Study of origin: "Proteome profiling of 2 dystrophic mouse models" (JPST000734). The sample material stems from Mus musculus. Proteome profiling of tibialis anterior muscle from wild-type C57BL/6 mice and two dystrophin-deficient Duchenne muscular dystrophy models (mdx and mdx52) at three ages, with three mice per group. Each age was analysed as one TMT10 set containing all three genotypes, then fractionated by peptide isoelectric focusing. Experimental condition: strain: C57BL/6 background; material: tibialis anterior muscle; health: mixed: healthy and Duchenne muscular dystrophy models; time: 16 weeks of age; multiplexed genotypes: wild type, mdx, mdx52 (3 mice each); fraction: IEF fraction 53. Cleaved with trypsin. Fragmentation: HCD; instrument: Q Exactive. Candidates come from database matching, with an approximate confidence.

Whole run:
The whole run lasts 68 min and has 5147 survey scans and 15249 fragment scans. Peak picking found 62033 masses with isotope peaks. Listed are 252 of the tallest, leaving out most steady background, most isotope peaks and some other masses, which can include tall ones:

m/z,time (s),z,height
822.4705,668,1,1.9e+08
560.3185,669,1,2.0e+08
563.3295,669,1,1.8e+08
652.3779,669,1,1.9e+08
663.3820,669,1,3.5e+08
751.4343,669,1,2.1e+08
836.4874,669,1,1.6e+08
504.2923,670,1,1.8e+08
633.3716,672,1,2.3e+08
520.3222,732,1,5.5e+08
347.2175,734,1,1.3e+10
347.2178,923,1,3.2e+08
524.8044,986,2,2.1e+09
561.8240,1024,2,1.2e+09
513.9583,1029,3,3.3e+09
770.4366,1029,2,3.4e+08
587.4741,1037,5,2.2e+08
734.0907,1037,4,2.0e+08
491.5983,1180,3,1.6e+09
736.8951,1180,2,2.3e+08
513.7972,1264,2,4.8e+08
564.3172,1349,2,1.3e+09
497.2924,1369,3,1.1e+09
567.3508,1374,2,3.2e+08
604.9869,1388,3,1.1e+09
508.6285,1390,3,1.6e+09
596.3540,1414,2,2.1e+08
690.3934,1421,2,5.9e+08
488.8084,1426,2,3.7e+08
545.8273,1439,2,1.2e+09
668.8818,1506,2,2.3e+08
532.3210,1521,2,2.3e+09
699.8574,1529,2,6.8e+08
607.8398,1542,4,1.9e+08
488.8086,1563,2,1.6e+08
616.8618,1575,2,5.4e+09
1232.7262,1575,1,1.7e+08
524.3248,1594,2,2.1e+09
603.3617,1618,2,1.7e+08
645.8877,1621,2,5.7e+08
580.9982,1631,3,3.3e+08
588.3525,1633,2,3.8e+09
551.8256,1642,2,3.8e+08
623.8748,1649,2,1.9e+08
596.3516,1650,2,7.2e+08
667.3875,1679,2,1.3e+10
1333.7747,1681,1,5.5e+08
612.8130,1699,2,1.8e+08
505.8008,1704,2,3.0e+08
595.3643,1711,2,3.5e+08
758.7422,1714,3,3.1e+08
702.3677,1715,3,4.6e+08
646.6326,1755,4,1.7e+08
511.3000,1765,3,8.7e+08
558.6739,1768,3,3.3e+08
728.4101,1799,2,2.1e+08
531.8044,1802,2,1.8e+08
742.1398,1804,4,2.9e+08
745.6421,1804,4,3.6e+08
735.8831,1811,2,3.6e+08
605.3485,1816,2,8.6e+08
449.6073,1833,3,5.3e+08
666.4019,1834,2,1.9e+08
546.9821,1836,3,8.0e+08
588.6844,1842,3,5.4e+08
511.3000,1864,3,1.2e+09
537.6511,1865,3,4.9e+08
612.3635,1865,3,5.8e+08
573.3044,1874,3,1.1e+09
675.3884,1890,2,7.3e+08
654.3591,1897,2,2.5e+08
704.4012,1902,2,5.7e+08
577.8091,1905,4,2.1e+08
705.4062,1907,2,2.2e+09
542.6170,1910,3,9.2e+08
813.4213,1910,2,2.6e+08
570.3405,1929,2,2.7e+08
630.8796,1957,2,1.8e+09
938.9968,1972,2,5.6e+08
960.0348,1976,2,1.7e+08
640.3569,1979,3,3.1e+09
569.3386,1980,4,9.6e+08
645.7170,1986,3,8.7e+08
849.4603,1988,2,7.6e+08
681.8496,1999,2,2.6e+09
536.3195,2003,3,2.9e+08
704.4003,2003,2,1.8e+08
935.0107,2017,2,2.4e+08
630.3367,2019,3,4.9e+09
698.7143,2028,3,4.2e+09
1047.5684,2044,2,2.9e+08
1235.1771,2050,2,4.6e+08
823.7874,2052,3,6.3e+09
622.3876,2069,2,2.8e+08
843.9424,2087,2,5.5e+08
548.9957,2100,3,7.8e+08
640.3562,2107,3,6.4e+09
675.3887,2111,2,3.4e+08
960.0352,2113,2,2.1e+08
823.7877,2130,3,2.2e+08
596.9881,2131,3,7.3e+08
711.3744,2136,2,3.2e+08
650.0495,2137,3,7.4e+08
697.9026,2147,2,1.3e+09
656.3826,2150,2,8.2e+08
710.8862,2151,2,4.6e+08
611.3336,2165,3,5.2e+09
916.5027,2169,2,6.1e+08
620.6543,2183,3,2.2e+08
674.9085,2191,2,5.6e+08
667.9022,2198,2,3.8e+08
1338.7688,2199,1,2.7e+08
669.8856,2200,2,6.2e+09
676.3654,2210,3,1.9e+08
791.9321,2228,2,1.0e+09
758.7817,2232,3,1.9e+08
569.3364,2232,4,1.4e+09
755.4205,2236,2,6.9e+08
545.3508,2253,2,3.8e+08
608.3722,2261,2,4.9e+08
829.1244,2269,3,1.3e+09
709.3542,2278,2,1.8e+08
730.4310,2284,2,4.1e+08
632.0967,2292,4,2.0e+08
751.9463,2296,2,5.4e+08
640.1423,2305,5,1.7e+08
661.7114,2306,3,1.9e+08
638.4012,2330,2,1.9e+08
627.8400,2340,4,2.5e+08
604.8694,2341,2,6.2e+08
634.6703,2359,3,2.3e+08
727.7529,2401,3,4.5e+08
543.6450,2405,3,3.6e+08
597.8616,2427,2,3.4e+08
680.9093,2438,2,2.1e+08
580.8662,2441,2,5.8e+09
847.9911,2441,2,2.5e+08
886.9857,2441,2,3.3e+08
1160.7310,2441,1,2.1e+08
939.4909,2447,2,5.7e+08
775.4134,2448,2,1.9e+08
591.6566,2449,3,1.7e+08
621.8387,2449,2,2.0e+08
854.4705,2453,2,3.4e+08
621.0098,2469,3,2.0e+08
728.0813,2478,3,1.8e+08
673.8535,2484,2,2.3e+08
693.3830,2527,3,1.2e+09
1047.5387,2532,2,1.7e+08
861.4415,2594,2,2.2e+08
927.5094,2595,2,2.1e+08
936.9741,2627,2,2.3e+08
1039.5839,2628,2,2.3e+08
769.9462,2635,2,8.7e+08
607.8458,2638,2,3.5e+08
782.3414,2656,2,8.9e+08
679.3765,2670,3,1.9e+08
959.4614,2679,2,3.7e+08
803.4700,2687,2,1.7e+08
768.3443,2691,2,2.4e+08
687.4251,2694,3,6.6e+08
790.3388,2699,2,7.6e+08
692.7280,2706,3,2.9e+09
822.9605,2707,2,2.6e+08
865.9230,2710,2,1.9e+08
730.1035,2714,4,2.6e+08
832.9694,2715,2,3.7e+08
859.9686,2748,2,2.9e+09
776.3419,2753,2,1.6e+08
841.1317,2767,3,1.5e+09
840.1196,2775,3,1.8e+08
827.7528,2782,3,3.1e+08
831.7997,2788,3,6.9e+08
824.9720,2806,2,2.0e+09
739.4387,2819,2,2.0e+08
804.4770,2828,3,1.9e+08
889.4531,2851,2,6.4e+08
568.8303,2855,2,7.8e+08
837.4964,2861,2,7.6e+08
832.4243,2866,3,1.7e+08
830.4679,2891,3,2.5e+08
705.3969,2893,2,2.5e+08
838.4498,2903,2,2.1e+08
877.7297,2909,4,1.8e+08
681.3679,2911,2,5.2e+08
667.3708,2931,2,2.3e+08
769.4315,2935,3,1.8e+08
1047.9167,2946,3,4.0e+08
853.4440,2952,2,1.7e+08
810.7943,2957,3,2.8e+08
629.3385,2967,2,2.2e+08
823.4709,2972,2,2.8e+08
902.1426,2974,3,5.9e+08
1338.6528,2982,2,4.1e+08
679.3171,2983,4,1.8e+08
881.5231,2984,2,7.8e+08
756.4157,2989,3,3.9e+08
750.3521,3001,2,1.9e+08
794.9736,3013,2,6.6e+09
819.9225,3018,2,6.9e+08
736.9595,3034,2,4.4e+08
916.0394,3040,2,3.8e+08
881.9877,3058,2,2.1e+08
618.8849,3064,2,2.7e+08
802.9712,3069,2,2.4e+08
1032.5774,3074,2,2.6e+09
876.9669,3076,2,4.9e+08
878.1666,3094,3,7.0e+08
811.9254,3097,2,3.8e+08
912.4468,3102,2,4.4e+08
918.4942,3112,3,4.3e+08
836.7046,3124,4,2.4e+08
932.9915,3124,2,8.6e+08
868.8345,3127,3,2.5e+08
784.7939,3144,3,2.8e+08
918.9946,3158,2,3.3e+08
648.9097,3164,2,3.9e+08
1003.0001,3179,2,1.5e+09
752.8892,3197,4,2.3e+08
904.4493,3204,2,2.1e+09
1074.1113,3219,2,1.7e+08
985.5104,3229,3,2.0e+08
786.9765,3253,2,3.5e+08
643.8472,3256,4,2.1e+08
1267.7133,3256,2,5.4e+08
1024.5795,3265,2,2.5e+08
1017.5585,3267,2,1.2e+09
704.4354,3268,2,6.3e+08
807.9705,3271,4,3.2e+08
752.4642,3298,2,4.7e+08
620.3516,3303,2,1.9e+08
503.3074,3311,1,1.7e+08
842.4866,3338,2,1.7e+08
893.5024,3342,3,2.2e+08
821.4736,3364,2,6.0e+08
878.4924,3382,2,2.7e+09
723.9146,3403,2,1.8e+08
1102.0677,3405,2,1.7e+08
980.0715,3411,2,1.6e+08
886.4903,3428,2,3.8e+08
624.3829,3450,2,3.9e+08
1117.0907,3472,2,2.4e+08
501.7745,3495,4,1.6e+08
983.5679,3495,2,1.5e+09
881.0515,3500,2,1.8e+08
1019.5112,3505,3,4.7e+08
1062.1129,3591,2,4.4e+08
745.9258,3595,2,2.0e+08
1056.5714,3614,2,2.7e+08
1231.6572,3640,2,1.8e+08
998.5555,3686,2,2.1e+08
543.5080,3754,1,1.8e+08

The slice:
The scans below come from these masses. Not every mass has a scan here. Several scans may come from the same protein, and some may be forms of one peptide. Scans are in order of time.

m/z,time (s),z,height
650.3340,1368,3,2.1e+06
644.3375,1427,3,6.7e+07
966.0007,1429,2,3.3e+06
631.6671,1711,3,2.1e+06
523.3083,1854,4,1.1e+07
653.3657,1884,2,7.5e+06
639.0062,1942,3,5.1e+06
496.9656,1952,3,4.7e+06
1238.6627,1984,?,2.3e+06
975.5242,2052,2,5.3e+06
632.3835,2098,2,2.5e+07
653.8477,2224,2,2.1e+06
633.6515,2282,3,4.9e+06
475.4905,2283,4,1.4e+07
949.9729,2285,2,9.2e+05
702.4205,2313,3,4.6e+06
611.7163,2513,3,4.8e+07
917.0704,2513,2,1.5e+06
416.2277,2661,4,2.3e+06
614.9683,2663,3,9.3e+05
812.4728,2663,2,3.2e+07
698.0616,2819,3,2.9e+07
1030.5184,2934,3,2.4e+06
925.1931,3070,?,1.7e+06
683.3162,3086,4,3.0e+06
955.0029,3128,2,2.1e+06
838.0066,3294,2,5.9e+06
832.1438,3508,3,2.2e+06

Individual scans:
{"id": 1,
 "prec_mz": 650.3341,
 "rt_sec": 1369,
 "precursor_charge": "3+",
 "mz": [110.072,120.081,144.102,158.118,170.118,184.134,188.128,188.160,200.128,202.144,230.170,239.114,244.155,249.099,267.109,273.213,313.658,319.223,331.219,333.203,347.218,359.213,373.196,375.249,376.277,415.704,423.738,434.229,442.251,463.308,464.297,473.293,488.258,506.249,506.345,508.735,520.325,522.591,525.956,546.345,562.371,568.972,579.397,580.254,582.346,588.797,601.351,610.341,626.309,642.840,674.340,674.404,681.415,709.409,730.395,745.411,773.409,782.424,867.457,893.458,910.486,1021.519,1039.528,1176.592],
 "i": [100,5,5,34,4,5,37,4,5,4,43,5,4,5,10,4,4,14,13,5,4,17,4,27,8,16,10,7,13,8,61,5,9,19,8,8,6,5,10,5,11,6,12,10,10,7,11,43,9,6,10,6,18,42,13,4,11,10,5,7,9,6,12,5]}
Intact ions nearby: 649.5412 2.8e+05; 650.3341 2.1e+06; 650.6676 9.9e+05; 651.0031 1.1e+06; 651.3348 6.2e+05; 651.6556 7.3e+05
Labelled peaks: immonium H (110.072) | intact tag (230.170) | a1 (331.219) | b1 (359.213) | b2-CH4SO (442.251) | b2 (506.249) | y7++ (588.797) | int. QK(tmt)D (601.351) | b4-CH4SO (610.341) | b4 (674.340) | b5-CH4SO (709.409) | int. EQK(tmt)D (730.395) | a5 (745.411) | b5 (773.409) | y4 (782.424) | y5-NH3 (893.458) | y5 (910.486) | y6-H2O (1021.519) | y7 (1176.592)
Best match: (tmt)-EM(ox)PAVHEQK(tmt)DQY - likely, 80%; or other - unlikely, 20%
Protein: Triadin (Trdn, E9Q9K5), if the peptide is right

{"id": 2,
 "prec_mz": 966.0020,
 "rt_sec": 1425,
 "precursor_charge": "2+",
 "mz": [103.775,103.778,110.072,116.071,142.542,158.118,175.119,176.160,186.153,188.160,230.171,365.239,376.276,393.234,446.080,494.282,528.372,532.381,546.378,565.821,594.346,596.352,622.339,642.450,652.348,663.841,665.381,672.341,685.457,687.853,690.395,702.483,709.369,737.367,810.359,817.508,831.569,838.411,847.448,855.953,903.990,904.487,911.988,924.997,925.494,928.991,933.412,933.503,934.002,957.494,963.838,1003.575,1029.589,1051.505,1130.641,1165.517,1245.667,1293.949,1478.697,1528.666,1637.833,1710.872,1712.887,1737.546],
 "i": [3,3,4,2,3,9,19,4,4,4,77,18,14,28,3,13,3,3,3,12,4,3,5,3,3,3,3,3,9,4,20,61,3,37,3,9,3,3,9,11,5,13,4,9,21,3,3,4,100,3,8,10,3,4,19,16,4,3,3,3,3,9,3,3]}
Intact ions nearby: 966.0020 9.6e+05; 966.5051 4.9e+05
Labelled peaks: y1 (175.119) | intact tag (230.171) | a1 (365.239) | b1 (393.234) | b2 (494.282) | int. AVK(tmt) (528.372) | y2 (532.381) | a3 (594.346) | b3 (622.339) | y4-NH3 (685.457) | y4 (702.483) | a4 (709.369) | b4 (737.367) | y5 (817.508) | b5 (838.411) | precursor-CH4SO++ (934.002) | precursor-NH3++ (957.494) | y7-CH4SO (1029.589) | y8-CH4SO (1130.641) | b8-CH4SO (1165.517) | y9-CH4SO (1245.667)
Best match: (tmt)-YTQDTM(ox)EDAVK(tmt)R - confident, 99%
Protein: von Willebrand factor A domain-containing protein 5A (Vwa5a, Q99KC8)

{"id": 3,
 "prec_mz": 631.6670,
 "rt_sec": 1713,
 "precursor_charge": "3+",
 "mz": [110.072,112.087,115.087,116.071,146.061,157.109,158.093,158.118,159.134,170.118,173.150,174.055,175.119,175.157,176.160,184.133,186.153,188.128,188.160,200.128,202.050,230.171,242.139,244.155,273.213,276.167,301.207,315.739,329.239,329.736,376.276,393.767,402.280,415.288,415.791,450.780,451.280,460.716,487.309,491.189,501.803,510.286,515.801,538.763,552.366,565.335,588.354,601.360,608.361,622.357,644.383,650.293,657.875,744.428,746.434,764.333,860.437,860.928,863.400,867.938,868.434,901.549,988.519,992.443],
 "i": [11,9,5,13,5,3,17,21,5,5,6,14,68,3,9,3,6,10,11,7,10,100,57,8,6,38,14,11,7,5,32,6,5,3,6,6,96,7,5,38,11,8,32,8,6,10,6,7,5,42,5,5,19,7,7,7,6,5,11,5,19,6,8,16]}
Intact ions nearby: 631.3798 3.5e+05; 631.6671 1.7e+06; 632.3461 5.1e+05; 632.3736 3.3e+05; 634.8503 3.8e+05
Labelled peaks: immonium R-NH3 (112.087) | y1-H2O (157.109) | y1-NH3 (158.093) | y1 (175.119) | intact tag (230.171) | a1 (273.213) | b1 (301.207) | b2++ (329.736) | b3++ (393.767) | b4++ (451.280) | y3-NH3 (491.189) | b5++ (515.801) | b6++ (565.335) | b7++ (622.357) | y5 (650.293) | b8++ (657.875) | y6 (764.333) | y7 (863.400) | b4 (901.549) | y8 (992.443)
Best match: (tmt)-AK(tmt)QDEVNAAW(diox)DR - probable, 85%; or other - unlikely, 15%
Protein: Spectrin alpha chain, erythrocytic 1 (Spta1, P08032)

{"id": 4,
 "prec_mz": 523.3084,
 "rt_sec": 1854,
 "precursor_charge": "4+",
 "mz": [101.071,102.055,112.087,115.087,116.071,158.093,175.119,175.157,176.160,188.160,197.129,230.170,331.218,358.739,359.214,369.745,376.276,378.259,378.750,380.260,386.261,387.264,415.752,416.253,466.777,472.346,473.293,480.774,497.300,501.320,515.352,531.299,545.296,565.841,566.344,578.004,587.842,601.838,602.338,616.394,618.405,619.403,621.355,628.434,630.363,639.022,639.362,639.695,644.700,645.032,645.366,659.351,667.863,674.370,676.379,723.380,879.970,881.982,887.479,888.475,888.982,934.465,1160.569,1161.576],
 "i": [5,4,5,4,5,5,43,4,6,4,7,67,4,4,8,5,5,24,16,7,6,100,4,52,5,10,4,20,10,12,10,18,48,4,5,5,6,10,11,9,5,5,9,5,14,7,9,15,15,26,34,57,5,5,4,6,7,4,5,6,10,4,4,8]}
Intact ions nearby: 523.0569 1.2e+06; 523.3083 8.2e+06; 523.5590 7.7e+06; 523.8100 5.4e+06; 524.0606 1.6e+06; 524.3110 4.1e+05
Labelled peaks: -
Best match: no reliable match

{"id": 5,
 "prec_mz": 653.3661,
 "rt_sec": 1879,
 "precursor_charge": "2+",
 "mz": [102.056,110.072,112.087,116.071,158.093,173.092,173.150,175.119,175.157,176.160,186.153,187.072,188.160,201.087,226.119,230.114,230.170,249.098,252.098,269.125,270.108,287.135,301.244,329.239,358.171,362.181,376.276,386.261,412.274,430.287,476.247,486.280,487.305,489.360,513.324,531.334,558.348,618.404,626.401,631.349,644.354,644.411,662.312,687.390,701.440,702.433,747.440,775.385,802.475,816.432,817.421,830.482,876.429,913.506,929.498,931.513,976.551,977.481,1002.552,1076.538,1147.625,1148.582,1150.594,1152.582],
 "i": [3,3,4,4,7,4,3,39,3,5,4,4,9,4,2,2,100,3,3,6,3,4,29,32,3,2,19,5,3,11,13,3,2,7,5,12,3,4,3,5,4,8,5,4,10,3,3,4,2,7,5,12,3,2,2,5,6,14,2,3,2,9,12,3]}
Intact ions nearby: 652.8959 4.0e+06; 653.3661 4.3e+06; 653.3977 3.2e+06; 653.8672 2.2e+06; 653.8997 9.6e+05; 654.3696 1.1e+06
Labelled peaks: immonium E (102.056) | immonium R-NH3 (112.087) | y1-NH3 (158.093) | int. TA (173.092) | y1 (175.119) | int. GE (187.072) | int. AE (201.087) | intact tag (230.170) | y2-NH3 (287.135) | a1 (301.244) | b1 (329.239) | y3-NH3 (358.171) | b2-H2O (412.274) | b2 (430.287) | y4 (476.247) | b3-H2O (513.324) | b3 (531.334) | b4-H2O (626.401) | precursor-H2O++ (644.354) | b4 (644.411) | y6 (662.312) | b5 (701.440) | y7 (775.385) | b6 (830.482) | y8 (876.429) | b7-H2O (913.506) | y9 (977.481)
Best match: (tmt)-VTTLGETAER - confident, 99%
Protein: Spectrin alpha chain, erythrocytic 1 (Spta1, P08032)
Probable co-eluting peptide: (tmt)-VTQEEIK(tmt)/2 at m/z 652.90, with y1 (376.276) | y2 (489.360) | b3 (558.348) | y3 (618.404) | b4 (687.390) | y4 (747.440) | b5 (816.432) | y6 (976.551)

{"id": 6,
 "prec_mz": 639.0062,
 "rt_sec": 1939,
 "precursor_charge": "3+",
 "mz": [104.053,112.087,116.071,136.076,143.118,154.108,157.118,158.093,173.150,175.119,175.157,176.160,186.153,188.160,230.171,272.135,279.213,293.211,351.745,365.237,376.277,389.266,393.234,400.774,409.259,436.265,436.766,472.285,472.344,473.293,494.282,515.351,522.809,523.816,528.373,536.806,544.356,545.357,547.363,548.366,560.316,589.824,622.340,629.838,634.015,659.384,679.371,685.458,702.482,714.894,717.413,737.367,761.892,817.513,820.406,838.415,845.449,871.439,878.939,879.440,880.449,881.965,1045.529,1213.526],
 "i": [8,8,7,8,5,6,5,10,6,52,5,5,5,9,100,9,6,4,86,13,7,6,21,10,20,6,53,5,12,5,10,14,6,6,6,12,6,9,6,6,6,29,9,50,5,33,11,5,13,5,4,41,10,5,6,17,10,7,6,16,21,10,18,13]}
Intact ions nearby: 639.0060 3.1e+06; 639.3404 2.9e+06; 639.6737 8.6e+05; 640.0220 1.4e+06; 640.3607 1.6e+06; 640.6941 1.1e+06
Relative to scan 2, the neutral mass is about 15.99 Da lighter. The peaks in common include scan 2's b1, b2, b3, b4, b5, y1, y4 and y5.
Labelled peaks: immonium M (104.053) | immonium R-NH3 (112.087) | immonium Y (136.076) | y1-NH3 (158.093) | y1 (175.119) | intact tag (230.171) | y4++ (351.745) | a1 (365.237) | b1 (393.234) | y5++ (409.259) | b2 (494.282) | y2-NH3 (515.351) | int. AVK(tmt) (528.373) | y8++ (589.824) | b3 (622.340) | y4-NH3 (685.458) | y4 (702.482) | b4 (737.367) | y11++ (761.892) | y5 (817.513) | b5-H2O (820.406) | b5 (838.415) | b8 (1213.526)
Best match: (tmt)-YTQDTMEDAVK(tmt)R - confident, 99%
Protein: von Willebrand factor A domain-containing protein 5A (Vwa5a, Q99KC8)

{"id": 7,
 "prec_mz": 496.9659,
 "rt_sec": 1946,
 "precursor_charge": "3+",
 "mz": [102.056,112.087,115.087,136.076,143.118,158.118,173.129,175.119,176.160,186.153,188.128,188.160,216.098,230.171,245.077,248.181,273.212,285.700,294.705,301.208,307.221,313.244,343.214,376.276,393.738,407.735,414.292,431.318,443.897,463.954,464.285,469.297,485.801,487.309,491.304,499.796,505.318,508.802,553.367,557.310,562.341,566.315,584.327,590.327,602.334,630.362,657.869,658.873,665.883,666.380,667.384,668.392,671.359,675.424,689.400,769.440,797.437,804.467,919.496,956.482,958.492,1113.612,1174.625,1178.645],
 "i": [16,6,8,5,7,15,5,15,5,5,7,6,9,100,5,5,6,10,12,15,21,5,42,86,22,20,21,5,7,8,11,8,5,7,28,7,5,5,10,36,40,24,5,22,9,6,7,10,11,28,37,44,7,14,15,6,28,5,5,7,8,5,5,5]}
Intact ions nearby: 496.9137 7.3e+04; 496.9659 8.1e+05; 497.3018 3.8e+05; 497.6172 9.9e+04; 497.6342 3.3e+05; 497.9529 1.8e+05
Labelled peaks: immonium E (102.056) | immonium R-NH3 (112.087) | intact tag (230.171) | int. DE (245.077) | a1 (273.212) | b3++ (285.700) | b1 (301.208) | b4++ (343.214) | y1 (376.276) | b5++ (407.735) | b2 (414.292) | y2 (491.304) | b7++ (499.796) | b3-NH3 (553.367) | b8++ (557.310) | y3 (562.341) | b4-NH3 (668.392) | y4 (675.424) | b5-NH3 (797.437) | y5 (804.467) | y6 (919.496) | b8 (1113.612)
Best match: (tmt)-ALRDELADK(tmt) - confident, 99%
Protein: Transport and Golgi organization protein 6 homolog (Tango6, Q8C3S2)

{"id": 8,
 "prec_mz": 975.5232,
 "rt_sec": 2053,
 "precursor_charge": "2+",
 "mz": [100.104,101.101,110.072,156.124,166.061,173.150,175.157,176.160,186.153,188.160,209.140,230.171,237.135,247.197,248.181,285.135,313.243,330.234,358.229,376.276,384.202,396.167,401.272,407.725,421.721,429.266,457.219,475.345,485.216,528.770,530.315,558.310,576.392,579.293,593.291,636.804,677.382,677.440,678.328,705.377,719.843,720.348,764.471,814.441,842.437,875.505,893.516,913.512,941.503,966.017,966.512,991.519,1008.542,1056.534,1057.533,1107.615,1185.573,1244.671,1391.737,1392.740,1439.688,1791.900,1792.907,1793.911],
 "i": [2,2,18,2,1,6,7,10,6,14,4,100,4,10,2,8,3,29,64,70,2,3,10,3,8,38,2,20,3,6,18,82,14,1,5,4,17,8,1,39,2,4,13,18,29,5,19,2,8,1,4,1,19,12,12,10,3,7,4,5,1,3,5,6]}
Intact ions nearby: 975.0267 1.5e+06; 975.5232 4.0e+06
Labelled peaks: immonium H (110.072) | int. HV-CO (209.140) | intact tag (230.171) | int. HV (237.135) | int. FH (285.135) | a1 (330.234) | b1 (358.229) | y1 (376.276) | int. FHV (384.202) | a2 (401.272) | b2 (429.266) | y2 (475.345) | int. AEFH (485.216) | b7++ (528.770) | a3 (530.315) | b3 (558.310) | y3 (576.392) | b8++ (593.291) | b9++ (636.804) | a4 (677.382) | y4 (677.440) | b10-H2O++ (678.328) | b4 (705.377) | y5 (764.471) | a5 (814.441) | b5 (842.437) | y6-H2O (875.505) | y6 (893.516) | a6 (913.512) | b6 (941.503) | precursor-H2O++ (966.017) | precursor-NH3++ (966.512) | y7-NH3 (991.519) | y7 (1008.542) | b7 (1056.534) | b7 iso1 (1057.533) | y8 (1107.615) | b8 (1185.573) | y9 (1244.671) | y10 (1391.737) | y10 iso1 (1392.740)
Best match: (tmt)-QAEFHVDESTTVK(tmt) at M+1 - probable, 90%

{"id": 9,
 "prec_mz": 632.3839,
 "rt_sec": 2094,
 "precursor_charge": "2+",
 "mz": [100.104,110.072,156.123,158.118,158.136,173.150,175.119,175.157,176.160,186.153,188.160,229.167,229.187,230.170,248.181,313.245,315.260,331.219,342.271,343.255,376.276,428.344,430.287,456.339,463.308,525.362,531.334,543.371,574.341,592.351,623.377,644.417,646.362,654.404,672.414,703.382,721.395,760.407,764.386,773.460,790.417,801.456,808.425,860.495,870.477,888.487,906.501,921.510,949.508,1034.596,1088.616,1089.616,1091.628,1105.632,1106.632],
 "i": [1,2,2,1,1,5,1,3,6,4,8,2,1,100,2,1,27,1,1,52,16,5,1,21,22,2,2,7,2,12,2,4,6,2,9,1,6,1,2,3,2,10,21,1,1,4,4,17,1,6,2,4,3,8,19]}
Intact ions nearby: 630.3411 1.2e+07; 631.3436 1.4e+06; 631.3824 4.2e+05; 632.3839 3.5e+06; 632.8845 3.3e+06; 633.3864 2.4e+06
Labelled peaks: intact tag (230.170) | a1 (315.260) | b1 (343.255) | y1 (376.276) | a2 (428.344) | b2 (456.339) | y2 (463.308) | b3-H2O (525.362) | b3 (543.371) | y3-H2O (574.341) | y3 (592.351) | precursor-H2O++ (623.377) | a4 (644.417) | b4-H2O (654.404) | b4 (672.414) | y4-H2O (703.382) | y4 (721.395) | a5 (773.460) | y5-H2O (790.417) | b5 (801.456) | y5 (808.425) | a6 (860.495) | b6-H2O (870.477) | b6 (888.487) | y6 (921.510)
Best match: (tmt)-LISEESK(tmt) - possible, 50%; or (tmt)-LLSEESK(tmt) - possible, 50%
Protein: SEC23-interacting protein (Sec23ip, Q6NZC7) (or a close relative)

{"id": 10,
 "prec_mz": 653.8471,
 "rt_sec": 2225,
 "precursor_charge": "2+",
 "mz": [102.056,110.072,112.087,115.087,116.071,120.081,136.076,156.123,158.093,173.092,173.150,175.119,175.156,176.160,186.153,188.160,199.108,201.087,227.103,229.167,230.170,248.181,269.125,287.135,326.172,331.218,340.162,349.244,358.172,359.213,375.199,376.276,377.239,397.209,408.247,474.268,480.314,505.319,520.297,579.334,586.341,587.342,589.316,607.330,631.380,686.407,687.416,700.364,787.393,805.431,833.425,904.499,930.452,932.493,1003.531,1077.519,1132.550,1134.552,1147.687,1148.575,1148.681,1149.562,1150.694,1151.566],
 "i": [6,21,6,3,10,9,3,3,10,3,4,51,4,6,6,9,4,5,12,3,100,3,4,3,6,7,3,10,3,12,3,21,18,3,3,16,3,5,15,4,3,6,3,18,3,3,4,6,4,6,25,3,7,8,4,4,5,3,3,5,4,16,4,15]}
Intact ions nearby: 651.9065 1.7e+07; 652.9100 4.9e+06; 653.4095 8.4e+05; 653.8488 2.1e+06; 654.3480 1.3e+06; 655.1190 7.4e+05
Labelled peaks: immonium E (102.056) | immonium R-NH3 (112.087) | immonium F (120.081) | y1-NH3 (158.093) | y1 (175.119) | intact tag (230.170) | y2-NH3 (287.135) | int. PEV (326.172) | a1 (349.244) | y3-NH3 (358.172) | y3 (375.199) | b1 (377.239) | int. PEVA (397.209) | y4 (474.268) | b2 (520.297) | a3 (579.334) | b3-H2O (589.316) | b3 (607.330) | y6 (700.364) | y7 (787.393) | a5 (805.431) | b5 (833.425) | a6 (904.499) | y8 (930.452) | b6 (932.493) | b7 (1003.531)
Best match: (tmt)-FE(me)SPEVAER - probable, 90%
Protein: Heterogeneous nuclear ribonucleoprotein M (Hnrnpm, Q9D0E1)

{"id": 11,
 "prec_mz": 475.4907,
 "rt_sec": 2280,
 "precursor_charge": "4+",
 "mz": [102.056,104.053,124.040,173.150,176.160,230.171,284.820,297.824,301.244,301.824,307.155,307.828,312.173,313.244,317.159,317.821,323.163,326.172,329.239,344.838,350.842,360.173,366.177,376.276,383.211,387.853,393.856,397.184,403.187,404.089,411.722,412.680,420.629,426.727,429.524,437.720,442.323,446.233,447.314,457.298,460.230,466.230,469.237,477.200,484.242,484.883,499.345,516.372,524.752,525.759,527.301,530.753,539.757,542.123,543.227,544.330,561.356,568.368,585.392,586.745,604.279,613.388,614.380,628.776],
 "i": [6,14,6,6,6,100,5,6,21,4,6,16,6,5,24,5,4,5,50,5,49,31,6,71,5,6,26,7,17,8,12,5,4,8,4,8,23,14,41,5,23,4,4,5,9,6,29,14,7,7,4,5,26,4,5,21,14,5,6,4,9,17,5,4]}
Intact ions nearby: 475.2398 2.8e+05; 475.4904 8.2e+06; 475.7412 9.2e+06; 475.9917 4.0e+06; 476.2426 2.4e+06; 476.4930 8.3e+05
Labelled peaks: immonium E (102.056) | immonium M (104.053) | intact tag (230.171) | a1 (301.244) | b1 (329.239) | y1 (376.276) | b2 (442.323) | y2 (447.314) | b3 (499.345) | int. NE(ca)EM (542.123) | y7-NH3++ (543.227) | y3-NH3 (544.330) | y3 (561.356) | a4 (585.392) | y8-NH3++ (586.745) | b4 (613.388)
Best match: (tmt)-VLGNPSNEEMNAK(tmt) + a calcium ion in place of two protons (+37.947 Da) (site open) - probable, 90%
Protein: Myosin light chain 1/3, skeletal muscle isoform (Myl1, P05977)

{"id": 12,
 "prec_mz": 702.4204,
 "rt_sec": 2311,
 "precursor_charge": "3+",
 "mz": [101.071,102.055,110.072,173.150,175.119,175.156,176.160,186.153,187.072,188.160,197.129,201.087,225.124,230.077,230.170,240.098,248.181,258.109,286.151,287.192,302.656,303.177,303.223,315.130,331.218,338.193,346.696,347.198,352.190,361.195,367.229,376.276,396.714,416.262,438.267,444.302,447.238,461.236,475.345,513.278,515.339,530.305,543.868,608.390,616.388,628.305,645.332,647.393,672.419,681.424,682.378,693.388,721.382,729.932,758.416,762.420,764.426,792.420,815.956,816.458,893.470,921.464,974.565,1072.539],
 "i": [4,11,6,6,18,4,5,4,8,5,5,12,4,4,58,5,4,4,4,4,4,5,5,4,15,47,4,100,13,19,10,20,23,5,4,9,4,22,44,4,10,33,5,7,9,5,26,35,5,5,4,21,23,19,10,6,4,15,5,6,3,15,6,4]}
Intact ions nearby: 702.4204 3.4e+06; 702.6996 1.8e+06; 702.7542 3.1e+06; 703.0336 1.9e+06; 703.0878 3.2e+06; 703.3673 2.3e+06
Labelled peaks: immonium Q (101.071) | immonium E (102.055) | intact tag (230.170) | a1 (303.223) | b1 (331.218) | y1 (376.276) | b2 (444.302) | y2 (475.345) | b3 (515.339) | b6++ (543.868) | b7++ (608.390) | b4 (616.388) | y4 (647.393) | b8++ (672.419) | b9++ (729.932) | y5 (762.420) | b11++ (815.956) | b11++ iso1 (816.458)
Best match: (tmt)-TLATIK(tmt)EQN(deam)GDVK(tmt) - confident, 99%
Protein: 26S proteasome non-ATPase regulatory subunit 12 (Psmd12, Q9D8W5)

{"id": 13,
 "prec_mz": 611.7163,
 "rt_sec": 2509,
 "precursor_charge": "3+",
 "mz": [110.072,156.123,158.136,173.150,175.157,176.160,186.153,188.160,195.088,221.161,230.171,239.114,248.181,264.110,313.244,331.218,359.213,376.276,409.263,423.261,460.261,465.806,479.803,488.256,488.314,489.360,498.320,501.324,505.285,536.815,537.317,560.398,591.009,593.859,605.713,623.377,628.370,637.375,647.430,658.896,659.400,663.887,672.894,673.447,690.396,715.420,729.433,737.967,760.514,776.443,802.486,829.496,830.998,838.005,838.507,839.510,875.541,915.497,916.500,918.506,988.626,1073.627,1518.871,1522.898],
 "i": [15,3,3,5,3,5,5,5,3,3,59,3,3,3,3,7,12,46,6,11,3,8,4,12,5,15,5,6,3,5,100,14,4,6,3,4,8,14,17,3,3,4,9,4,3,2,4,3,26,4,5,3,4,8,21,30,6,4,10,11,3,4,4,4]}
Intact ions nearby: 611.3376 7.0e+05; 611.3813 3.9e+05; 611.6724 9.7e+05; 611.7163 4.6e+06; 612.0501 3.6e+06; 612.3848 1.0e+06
Labelled peaks: intact tag (230.171) | a1 (331.218) | b1 (359.213) | y1 (376.276) | b3++ (423.261) | a2 (460.261) | b4++ (479.803) | b2 (488.256) | y2 (489.360) | b5++ (537.317) | y3 (560.398) | b6++ (593.859) | precursor-H2O+++ (605.713) | b7-H2O++ (628.370) | b7++ (637.375) | y4 (647.430) | b8-H2O++ (663.887) | b8++ (672.894) | y8++ (673.447) | int. EK(tmt)ID (715.420) | b9++ (729.433) | y9++ (737.967) | y5 (760.514) | y6 (875.541) | y7 (988.626) | b5 (1073.627)
Best match: (tmt)-EEK(tmt)IDLSAIK(tmt) - confident, 99%
Protein: Myosin light chain 1/3, skeletal muscle isoform (Myl1, P05977)

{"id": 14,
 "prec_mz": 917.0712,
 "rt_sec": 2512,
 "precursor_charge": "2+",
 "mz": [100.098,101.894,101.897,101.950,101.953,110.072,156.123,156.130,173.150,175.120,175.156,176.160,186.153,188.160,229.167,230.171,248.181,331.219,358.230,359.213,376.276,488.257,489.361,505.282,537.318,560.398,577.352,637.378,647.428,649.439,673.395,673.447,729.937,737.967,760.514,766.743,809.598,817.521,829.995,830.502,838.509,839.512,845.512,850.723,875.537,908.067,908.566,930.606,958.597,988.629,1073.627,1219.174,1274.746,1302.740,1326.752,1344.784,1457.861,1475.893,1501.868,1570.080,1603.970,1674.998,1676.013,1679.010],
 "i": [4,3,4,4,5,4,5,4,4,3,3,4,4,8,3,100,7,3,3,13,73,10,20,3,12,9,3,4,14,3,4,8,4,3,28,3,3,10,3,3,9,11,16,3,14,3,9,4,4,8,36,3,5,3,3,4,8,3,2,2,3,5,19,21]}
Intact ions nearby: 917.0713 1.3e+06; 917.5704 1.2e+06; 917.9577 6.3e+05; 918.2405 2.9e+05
Same neutral mass as scan 13, at another charge and at about the same time. Shared peaks include scan 13's y2, y3, y4, y5, y6, y7, y8++ and y9++.
Labelled peaks: intact tag (230.171) | a1 (331.219) | b1 (359.213) | y1 (376.276) | b2 (488.257) | y2 (489.361) | b5++ (537.318) | y3 (560.398) | b7++ (637.378) | y4 (647.428) | y8++ (673.447) | y9++ (737.967) | y5 (760.514) | a3 (817.521) | b3 (845.512) | y6 (875.537) | precursor-H2O++ (908.067) | precursor-NH3++ (908.566) | a4 (930.606) | b4 (958.597) | y7 (988.629) | b5 (1073.627) | b8 (1344.784) | b9 (1457.861)
Best match: (tmt)-EEK(tmt)IDLSAIK(tmt) - confident, 99%
Protein: Myosin light chain 1/3, skeletal muscle isoform (Myl1, P05977)

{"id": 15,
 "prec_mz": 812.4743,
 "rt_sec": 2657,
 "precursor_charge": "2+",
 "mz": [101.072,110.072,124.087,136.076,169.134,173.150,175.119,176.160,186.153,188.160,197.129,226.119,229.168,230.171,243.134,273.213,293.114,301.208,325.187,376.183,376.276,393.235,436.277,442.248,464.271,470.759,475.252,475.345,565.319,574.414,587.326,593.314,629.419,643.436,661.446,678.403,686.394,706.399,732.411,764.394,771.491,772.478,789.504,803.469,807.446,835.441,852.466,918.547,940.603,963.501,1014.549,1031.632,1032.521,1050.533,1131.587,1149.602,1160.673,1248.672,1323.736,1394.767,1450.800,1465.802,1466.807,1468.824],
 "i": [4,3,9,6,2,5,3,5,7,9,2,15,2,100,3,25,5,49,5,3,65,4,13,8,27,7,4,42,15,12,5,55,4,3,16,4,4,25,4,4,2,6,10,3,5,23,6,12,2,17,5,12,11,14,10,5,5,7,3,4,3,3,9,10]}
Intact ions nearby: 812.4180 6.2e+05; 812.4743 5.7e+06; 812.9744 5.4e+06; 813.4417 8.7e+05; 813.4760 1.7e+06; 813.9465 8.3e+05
Labelled peaks: immonium Q (101.072) | immonium Y (136.076) | intact tag (230.171) | int. EL (243.134) | a1 (273.213) | int. YE (293.114) | b1 (301.208) | y1 (376.276) | a2 (436.277) | b2 (464.271) | y2 (475.345) | a3 (565.319) | y3 (574.414) | b3 (593.314) | y4-H2O (643.436) | y4 (661.446) | a4 (678.403) | b4 (706.399) | y5-H2O (771.491) | y5-NH3 (772.478) | y5 (789.504) | precursor-H2O++ (803.469) | a5 (807.446) | b5 (835.441) | y6 (918.547) | b6 (963.501) | y7 (1031.632) | b7-H2O (1032.521) | b7 (1050.533) | b8-H2O (1131.587) | b8 (1149.602) | y8 (1160.673) | b9 (1248.672) | y9 (1323.736)
Best match: (tmt)-AYELEQSVVK(tmt) - confident, 99%
Protein: Phosphorylase b kinase regulatory subunit alpha, skeletal muscle isoform (Phka1, P18826)

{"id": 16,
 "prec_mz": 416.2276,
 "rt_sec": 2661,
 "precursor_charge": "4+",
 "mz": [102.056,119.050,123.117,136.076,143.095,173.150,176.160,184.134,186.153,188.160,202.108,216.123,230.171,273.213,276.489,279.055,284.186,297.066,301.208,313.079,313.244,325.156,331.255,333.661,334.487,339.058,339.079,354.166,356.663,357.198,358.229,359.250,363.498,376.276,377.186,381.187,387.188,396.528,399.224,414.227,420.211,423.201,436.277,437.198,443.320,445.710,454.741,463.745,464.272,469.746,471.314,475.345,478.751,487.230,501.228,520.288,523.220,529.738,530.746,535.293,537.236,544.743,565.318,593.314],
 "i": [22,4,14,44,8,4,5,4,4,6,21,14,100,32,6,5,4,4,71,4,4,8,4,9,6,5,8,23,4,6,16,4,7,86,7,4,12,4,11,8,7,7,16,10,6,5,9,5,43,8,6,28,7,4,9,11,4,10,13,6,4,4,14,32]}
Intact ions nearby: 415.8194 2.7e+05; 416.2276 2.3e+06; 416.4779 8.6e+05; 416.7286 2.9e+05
Relative to scan 15, this peptide measures about 37.95 Da heavier. Shared peaks include that scan's b1, b2, b3, y1 and y2.
Labelled peaks: immonium E (102.056) | immonium Y (136.076) | intact tag (230.171) | a1 (273.213) | b1 (301.208) | y1-NH3 (359.250) | y1 (376.276) | a2 (436.277) | b2 (464.272) | y6-H2O++ (469.746) | y2 (475.345) | y6++ (478.751) | y7++ (535.293) | a3 (565.318) | b3 (593.314)
Best match: (tmt)-AYELEQSVVK(tmt) and a calcium ion in place of two protons (+37.947 Da), position not fixed by the fragments - probable, 90%
Protein: Phosphorylase b kinase regulatory subunit alpha, skeletal muscle isoform (Phka1, P18826)

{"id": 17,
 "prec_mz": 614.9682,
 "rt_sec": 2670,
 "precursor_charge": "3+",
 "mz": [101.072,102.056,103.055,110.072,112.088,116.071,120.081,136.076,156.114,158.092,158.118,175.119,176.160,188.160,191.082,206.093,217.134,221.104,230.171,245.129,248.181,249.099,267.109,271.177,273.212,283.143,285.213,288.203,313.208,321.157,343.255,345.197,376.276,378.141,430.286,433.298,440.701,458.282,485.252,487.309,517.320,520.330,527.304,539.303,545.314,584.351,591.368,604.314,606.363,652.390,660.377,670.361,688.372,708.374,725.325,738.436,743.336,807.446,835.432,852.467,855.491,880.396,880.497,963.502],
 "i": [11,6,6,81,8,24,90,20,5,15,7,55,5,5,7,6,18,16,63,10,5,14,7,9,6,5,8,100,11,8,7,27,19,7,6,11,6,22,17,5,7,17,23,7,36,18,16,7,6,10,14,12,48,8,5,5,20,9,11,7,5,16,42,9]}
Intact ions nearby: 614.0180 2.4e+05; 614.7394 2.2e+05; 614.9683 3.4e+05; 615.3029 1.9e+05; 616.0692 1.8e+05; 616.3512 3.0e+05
Labelled peaks: immonium Q (101.072) | immonium E (102.056) | immonium H (110.072) | immonium R-NH3 (112.088) | immonium F (120.081) | immonium Y (136.076) | y1-NH3 (158.092) | y1 (175.119) | intact tag (230.171) | int. HE-H2O (249.099) | int. HE (267.109) | y2-NH3 (321.157) | b1 (345.197) | a2 (430.286) | y6++ (440.701) | b2 (458.282) | y3 (485.252) | a3 (517.320) | b3-H2O (527.304) | b3 (545.314) | a4 (660.377) | b4-H2O (670.361) | b4 (688.372) | y5-H2O (725.325) | y5 (743.336) | y6 (880.396) | b6 (963.502)
Best match: (tmt)-DISE(me)FQHEEFYR - probable, 90%
Protein: Heat shock protein 75 kDa, mitochondrial (Trap1, Q9CQN1)

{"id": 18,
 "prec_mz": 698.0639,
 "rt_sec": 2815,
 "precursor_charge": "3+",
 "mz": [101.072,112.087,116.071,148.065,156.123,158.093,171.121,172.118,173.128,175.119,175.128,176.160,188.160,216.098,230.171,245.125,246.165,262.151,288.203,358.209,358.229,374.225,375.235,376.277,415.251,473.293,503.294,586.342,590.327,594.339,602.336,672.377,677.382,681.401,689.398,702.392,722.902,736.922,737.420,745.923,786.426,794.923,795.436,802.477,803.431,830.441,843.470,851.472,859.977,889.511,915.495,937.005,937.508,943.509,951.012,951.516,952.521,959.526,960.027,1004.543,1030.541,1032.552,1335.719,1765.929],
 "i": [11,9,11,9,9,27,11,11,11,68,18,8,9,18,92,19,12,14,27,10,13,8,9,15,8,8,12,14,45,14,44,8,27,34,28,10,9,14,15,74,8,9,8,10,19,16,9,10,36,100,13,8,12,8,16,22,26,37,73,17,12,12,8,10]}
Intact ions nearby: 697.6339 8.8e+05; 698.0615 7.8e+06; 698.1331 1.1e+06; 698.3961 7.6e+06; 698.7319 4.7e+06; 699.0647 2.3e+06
Labelled peaks: -
Best match: not identified

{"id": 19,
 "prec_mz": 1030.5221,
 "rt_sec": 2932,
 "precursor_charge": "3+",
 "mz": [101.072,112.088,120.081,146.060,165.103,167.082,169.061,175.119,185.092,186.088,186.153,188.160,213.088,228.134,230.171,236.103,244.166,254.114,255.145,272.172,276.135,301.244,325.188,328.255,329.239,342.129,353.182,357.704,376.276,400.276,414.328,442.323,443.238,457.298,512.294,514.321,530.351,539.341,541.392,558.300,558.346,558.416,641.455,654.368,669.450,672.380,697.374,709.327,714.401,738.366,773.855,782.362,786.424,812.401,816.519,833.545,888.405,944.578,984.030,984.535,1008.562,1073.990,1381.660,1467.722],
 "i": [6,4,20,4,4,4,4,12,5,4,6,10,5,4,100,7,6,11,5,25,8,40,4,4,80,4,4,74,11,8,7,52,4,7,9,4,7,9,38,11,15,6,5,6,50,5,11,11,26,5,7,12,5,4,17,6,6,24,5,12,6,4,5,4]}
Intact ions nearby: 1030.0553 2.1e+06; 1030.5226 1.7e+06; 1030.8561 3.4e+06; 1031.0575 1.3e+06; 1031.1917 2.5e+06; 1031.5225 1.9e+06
Labelled peaks: immonium Q (101.072) | immonium R-NH3 (112.088) | immonium F (120.081) | int. PS-H2O (167.082) | y1 (175.119) | int. PS (185.092) | int. GQ (186.088) | int. PD (213.088) | int. VQ (228.134) | intact tag (230.171) | y2-NH3 (255.145) | y2 (272.172) | int. QF (276.135) | a1 (301.244) | b1 (329.239) | int. PDE (342.129) | y6++ (357.704) | a2 (414.328) | b2 (442.323) | int. GQTR (443.238) | y4-NH3 (512.294) | b3 (541.392) | a4 (641.455) | b4 (669.450) | y6-NH3 (697.374) | y12-NH3++ (709.327) | y6 (714.401) | y13-NH3++ (773.855) | y13++ (782.362) | y7-NH3 (812.401) | b5 (816.519) | y15++ (888.405) | b6 (944.578)
Best match: (tmt)-VIVQFQPSSVPDEW(diox)GTTQDGQTRPR - unlikely, 35%; or other - likely, 65%
Protein: SEC23-interacting protein (Sec23ip, Q6NZC7), if the peptide is right

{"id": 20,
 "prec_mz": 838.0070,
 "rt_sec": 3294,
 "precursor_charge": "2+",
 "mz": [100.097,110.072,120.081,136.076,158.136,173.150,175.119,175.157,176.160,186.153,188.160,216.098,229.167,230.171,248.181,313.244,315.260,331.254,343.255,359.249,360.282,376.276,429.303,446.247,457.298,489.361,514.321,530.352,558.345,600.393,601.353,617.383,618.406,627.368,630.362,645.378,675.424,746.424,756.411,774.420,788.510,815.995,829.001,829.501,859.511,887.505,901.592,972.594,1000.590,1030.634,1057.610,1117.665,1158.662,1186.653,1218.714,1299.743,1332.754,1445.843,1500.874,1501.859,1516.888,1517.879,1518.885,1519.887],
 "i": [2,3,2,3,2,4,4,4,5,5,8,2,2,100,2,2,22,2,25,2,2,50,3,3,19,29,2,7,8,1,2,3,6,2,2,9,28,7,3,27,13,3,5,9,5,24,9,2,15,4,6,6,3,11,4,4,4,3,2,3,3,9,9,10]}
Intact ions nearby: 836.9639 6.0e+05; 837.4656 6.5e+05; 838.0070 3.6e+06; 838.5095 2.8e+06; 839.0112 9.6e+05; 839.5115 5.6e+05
Labelled peaks: int. NT (216.098) | intact tag (230.171) | a1 (315.260) | b1 (343.255) | y1-NH3 (359.249) | y1 (376.276) | a2 (429.303) | b2 (457.298) | y2 (489.361) | a3 (530.352) | b3 (558.345) | y3-H2O (600.393) | y9-NH3++ (601.353) | a4 (617.383) | y3 (618.406) | b4-H2O (627.368) | b4 (645.378) | y4 (675.424) | a5 (746.424) | b5-H2O (756.411) | b5 (774.420) | y5 (788.510) | precursor-H2O++ (829.001) | precursor-NH3++ (829.501) | a6 (859.511) | b6 (887.505) | y6 (901.592) | a7 (972.594) | b7 (1000.590) | y7 (1030.634) | b8 (1057.610) | y8 (1117.665) | a9 (1158.662) | b9 (1186.653) | y9 (1218.714) | b10 (1299.743) | y10 (1332.754)
Best match: (tmt)-LNTSELLGEIK(tmt) - confident, 99%
Protein: Transcription factor SOX-6 (Sox6, P40645)

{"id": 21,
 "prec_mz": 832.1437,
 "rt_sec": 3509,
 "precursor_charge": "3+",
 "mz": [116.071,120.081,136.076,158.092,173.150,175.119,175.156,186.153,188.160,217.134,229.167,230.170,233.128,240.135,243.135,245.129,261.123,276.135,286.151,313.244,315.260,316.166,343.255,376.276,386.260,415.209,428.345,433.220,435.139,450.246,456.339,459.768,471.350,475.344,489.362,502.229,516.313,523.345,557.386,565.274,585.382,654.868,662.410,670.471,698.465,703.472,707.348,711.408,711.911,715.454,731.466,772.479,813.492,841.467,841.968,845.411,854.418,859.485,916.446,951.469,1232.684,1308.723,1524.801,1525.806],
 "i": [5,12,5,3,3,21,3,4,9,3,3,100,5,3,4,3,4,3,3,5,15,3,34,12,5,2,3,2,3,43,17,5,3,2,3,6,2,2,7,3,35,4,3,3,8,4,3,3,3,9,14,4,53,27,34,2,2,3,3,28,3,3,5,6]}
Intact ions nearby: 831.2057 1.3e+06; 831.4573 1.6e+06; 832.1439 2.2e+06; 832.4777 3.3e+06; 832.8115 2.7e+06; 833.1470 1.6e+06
Labelled peaks: immonium F (120.081) | immonium Y (136.076) | y1-NH3 (158.092) | y1 (175.119) | int. PF-CO (217.134) | intact tag (230.170) | int. PY-CO (233.128) | int. LE (243.135) | int. PF (245.129) | int. PY (261.123) | int. FQ (276.135) | y2-NH3 (286.151) | a1 (315.260) | int. PFA (316.166) | b1 (343.255) | a2 (428.345) | y3-NH3 (433.220) | y3 (450.246) | b2 (456.339) | int. LK(tmt) (471.350) | int. PFAAD (502.229) | a3 (557.386) | y4 (565.274) | b3 (585.382) | y9++ (654.868) | a4 (670.471) | b4 (698.465) | y6 (707.348) | y10++ (711.408) | y10++ iso1 (711.911) | int. PYLK(tmt) (731.466) | b9++ (772.479) | b5 (813.492) | y12++ (841.467) | y12++ iso1 (841.968) | y7 (854.418) | y8 (951.469) | y9 (1308.723)
Best match: (tmt)-LLEIDPYLK(tmt)PFAADFQR - confident, 99%
Protein: 1,4-alpha-glucan-branching enzyme (Gbe1, Q9D6Y9)

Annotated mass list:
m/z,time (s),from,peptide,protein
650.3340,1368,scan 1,(tmt)-EM(ox)PAVHEQK(tmt)DQY (uncertain),"Trdn, if the peptide is right"
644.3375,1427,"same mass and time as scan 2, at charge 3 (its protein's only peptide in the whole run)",(tmt)-YTQDTM(ox)EDAVK(tmt)R,Vwa5a (rests on one peptide)
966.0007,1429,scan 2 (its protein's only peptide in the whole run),(tmt)-YTQDTM(ox)EDAVK(tmt)R,Vwa5a (rests on one peptide)
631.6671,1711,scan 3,(tmt)-AK(tmt)QDEVNAAW(diox)DR,Spta1
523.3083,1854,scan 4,unknown,-
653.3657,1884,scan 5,(tmt)-VTTLGETAER,Spta1
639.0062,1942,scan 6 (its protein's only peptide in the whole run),(tmt)-YTQDTMEDAVK(tmt)R,Vwa5a (rests on one peptide)
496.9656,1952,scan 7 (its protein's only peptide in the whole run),(tmt)-ALRDELADK(tmt),Tango6 (rests on one peptide)
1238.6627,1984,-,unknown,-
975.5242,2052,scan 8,(tmt)-QAEFHVDESTTVK(tmt) at M+1,-
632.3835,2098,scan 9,(tmt)-LISEESK(tmt) (I or L uncertain),Sec23ip (or a close relative)
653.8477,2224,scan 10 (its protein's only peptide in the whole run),(tmt)-FE(me)SPEVAER,Hnrnpm (rests on one peptide)
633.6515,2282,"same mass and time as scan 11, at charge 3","(tmt)-VLGNPSNEEMNAK(tmt) plus a calcium ion in place of two protons (+37.947 Da), site not determined",Myl1
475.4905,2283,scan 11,(tmt)-VLGNPSNEEMNAK(tmt) + a calcium ion in place of two protons (+37.947 Da) (site open),Myl1
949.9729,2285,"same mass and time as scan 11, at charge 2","(tmt)-VLGNPSNEEMNAK(tmt) and a calcium ion in place of two protons (+37.947 Da), position not fixed by the fragments",Myl1
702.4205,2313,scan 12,(tmt)-TLATIK(tmt)EQN(deam)GDVK(tmt),Psmd12
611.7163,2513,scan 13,(tmt)-EEK(tmt)IDLSAIK(tmt),Myl1
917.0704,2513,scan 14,(tmt)-EEK(tmt)IDLSAIK(tmt),Myl1
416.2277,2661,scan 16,"(tmt)-AYELEQSVVK(tmt) and a calcium ion in place of two protons (+37.947 Da), position not fixed by the fragments",Phka1
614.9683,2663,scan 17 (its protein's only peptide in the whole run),(tmt)-DISE(me)FQHEEFYR,Trap1 (rests on one peptide)
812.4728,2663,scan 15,(tmt)-AYELEQSVVK(tmt),Phka1
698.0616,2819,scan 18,unknown,-
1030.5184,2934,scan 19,(tmt)-VIVQFQPSSVPDEW(diox)GTTQDGQTRPR (only a guess),"Sec23ip, if the peptide is right"
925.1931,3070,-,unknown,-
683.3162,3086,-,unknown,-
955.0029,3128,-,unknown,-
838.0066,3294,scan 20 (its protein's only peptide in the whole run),(tmt)-LNTSELLGEIK(tmt),Sox6 (rests on one peptide)
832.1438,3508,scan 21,(tmt)-LLEIDPYLK(tmt)PFAADFQR,Gbe1

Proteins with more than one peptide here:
- Scans 3 and 5: 2 peptides of Spectrin alpha chain, erythrocytic 1 (Spta1, P08032). These scans cover residues 235-246 and 1237-1246 of its 2415 residues.
- Scans 11, 13 and 14: 2 peptides of Myosin light chain 1/3, skeletal muscle isoform (Myl1, P05977). These scans cover residues 29-38 and 88-100 of its 188 residues.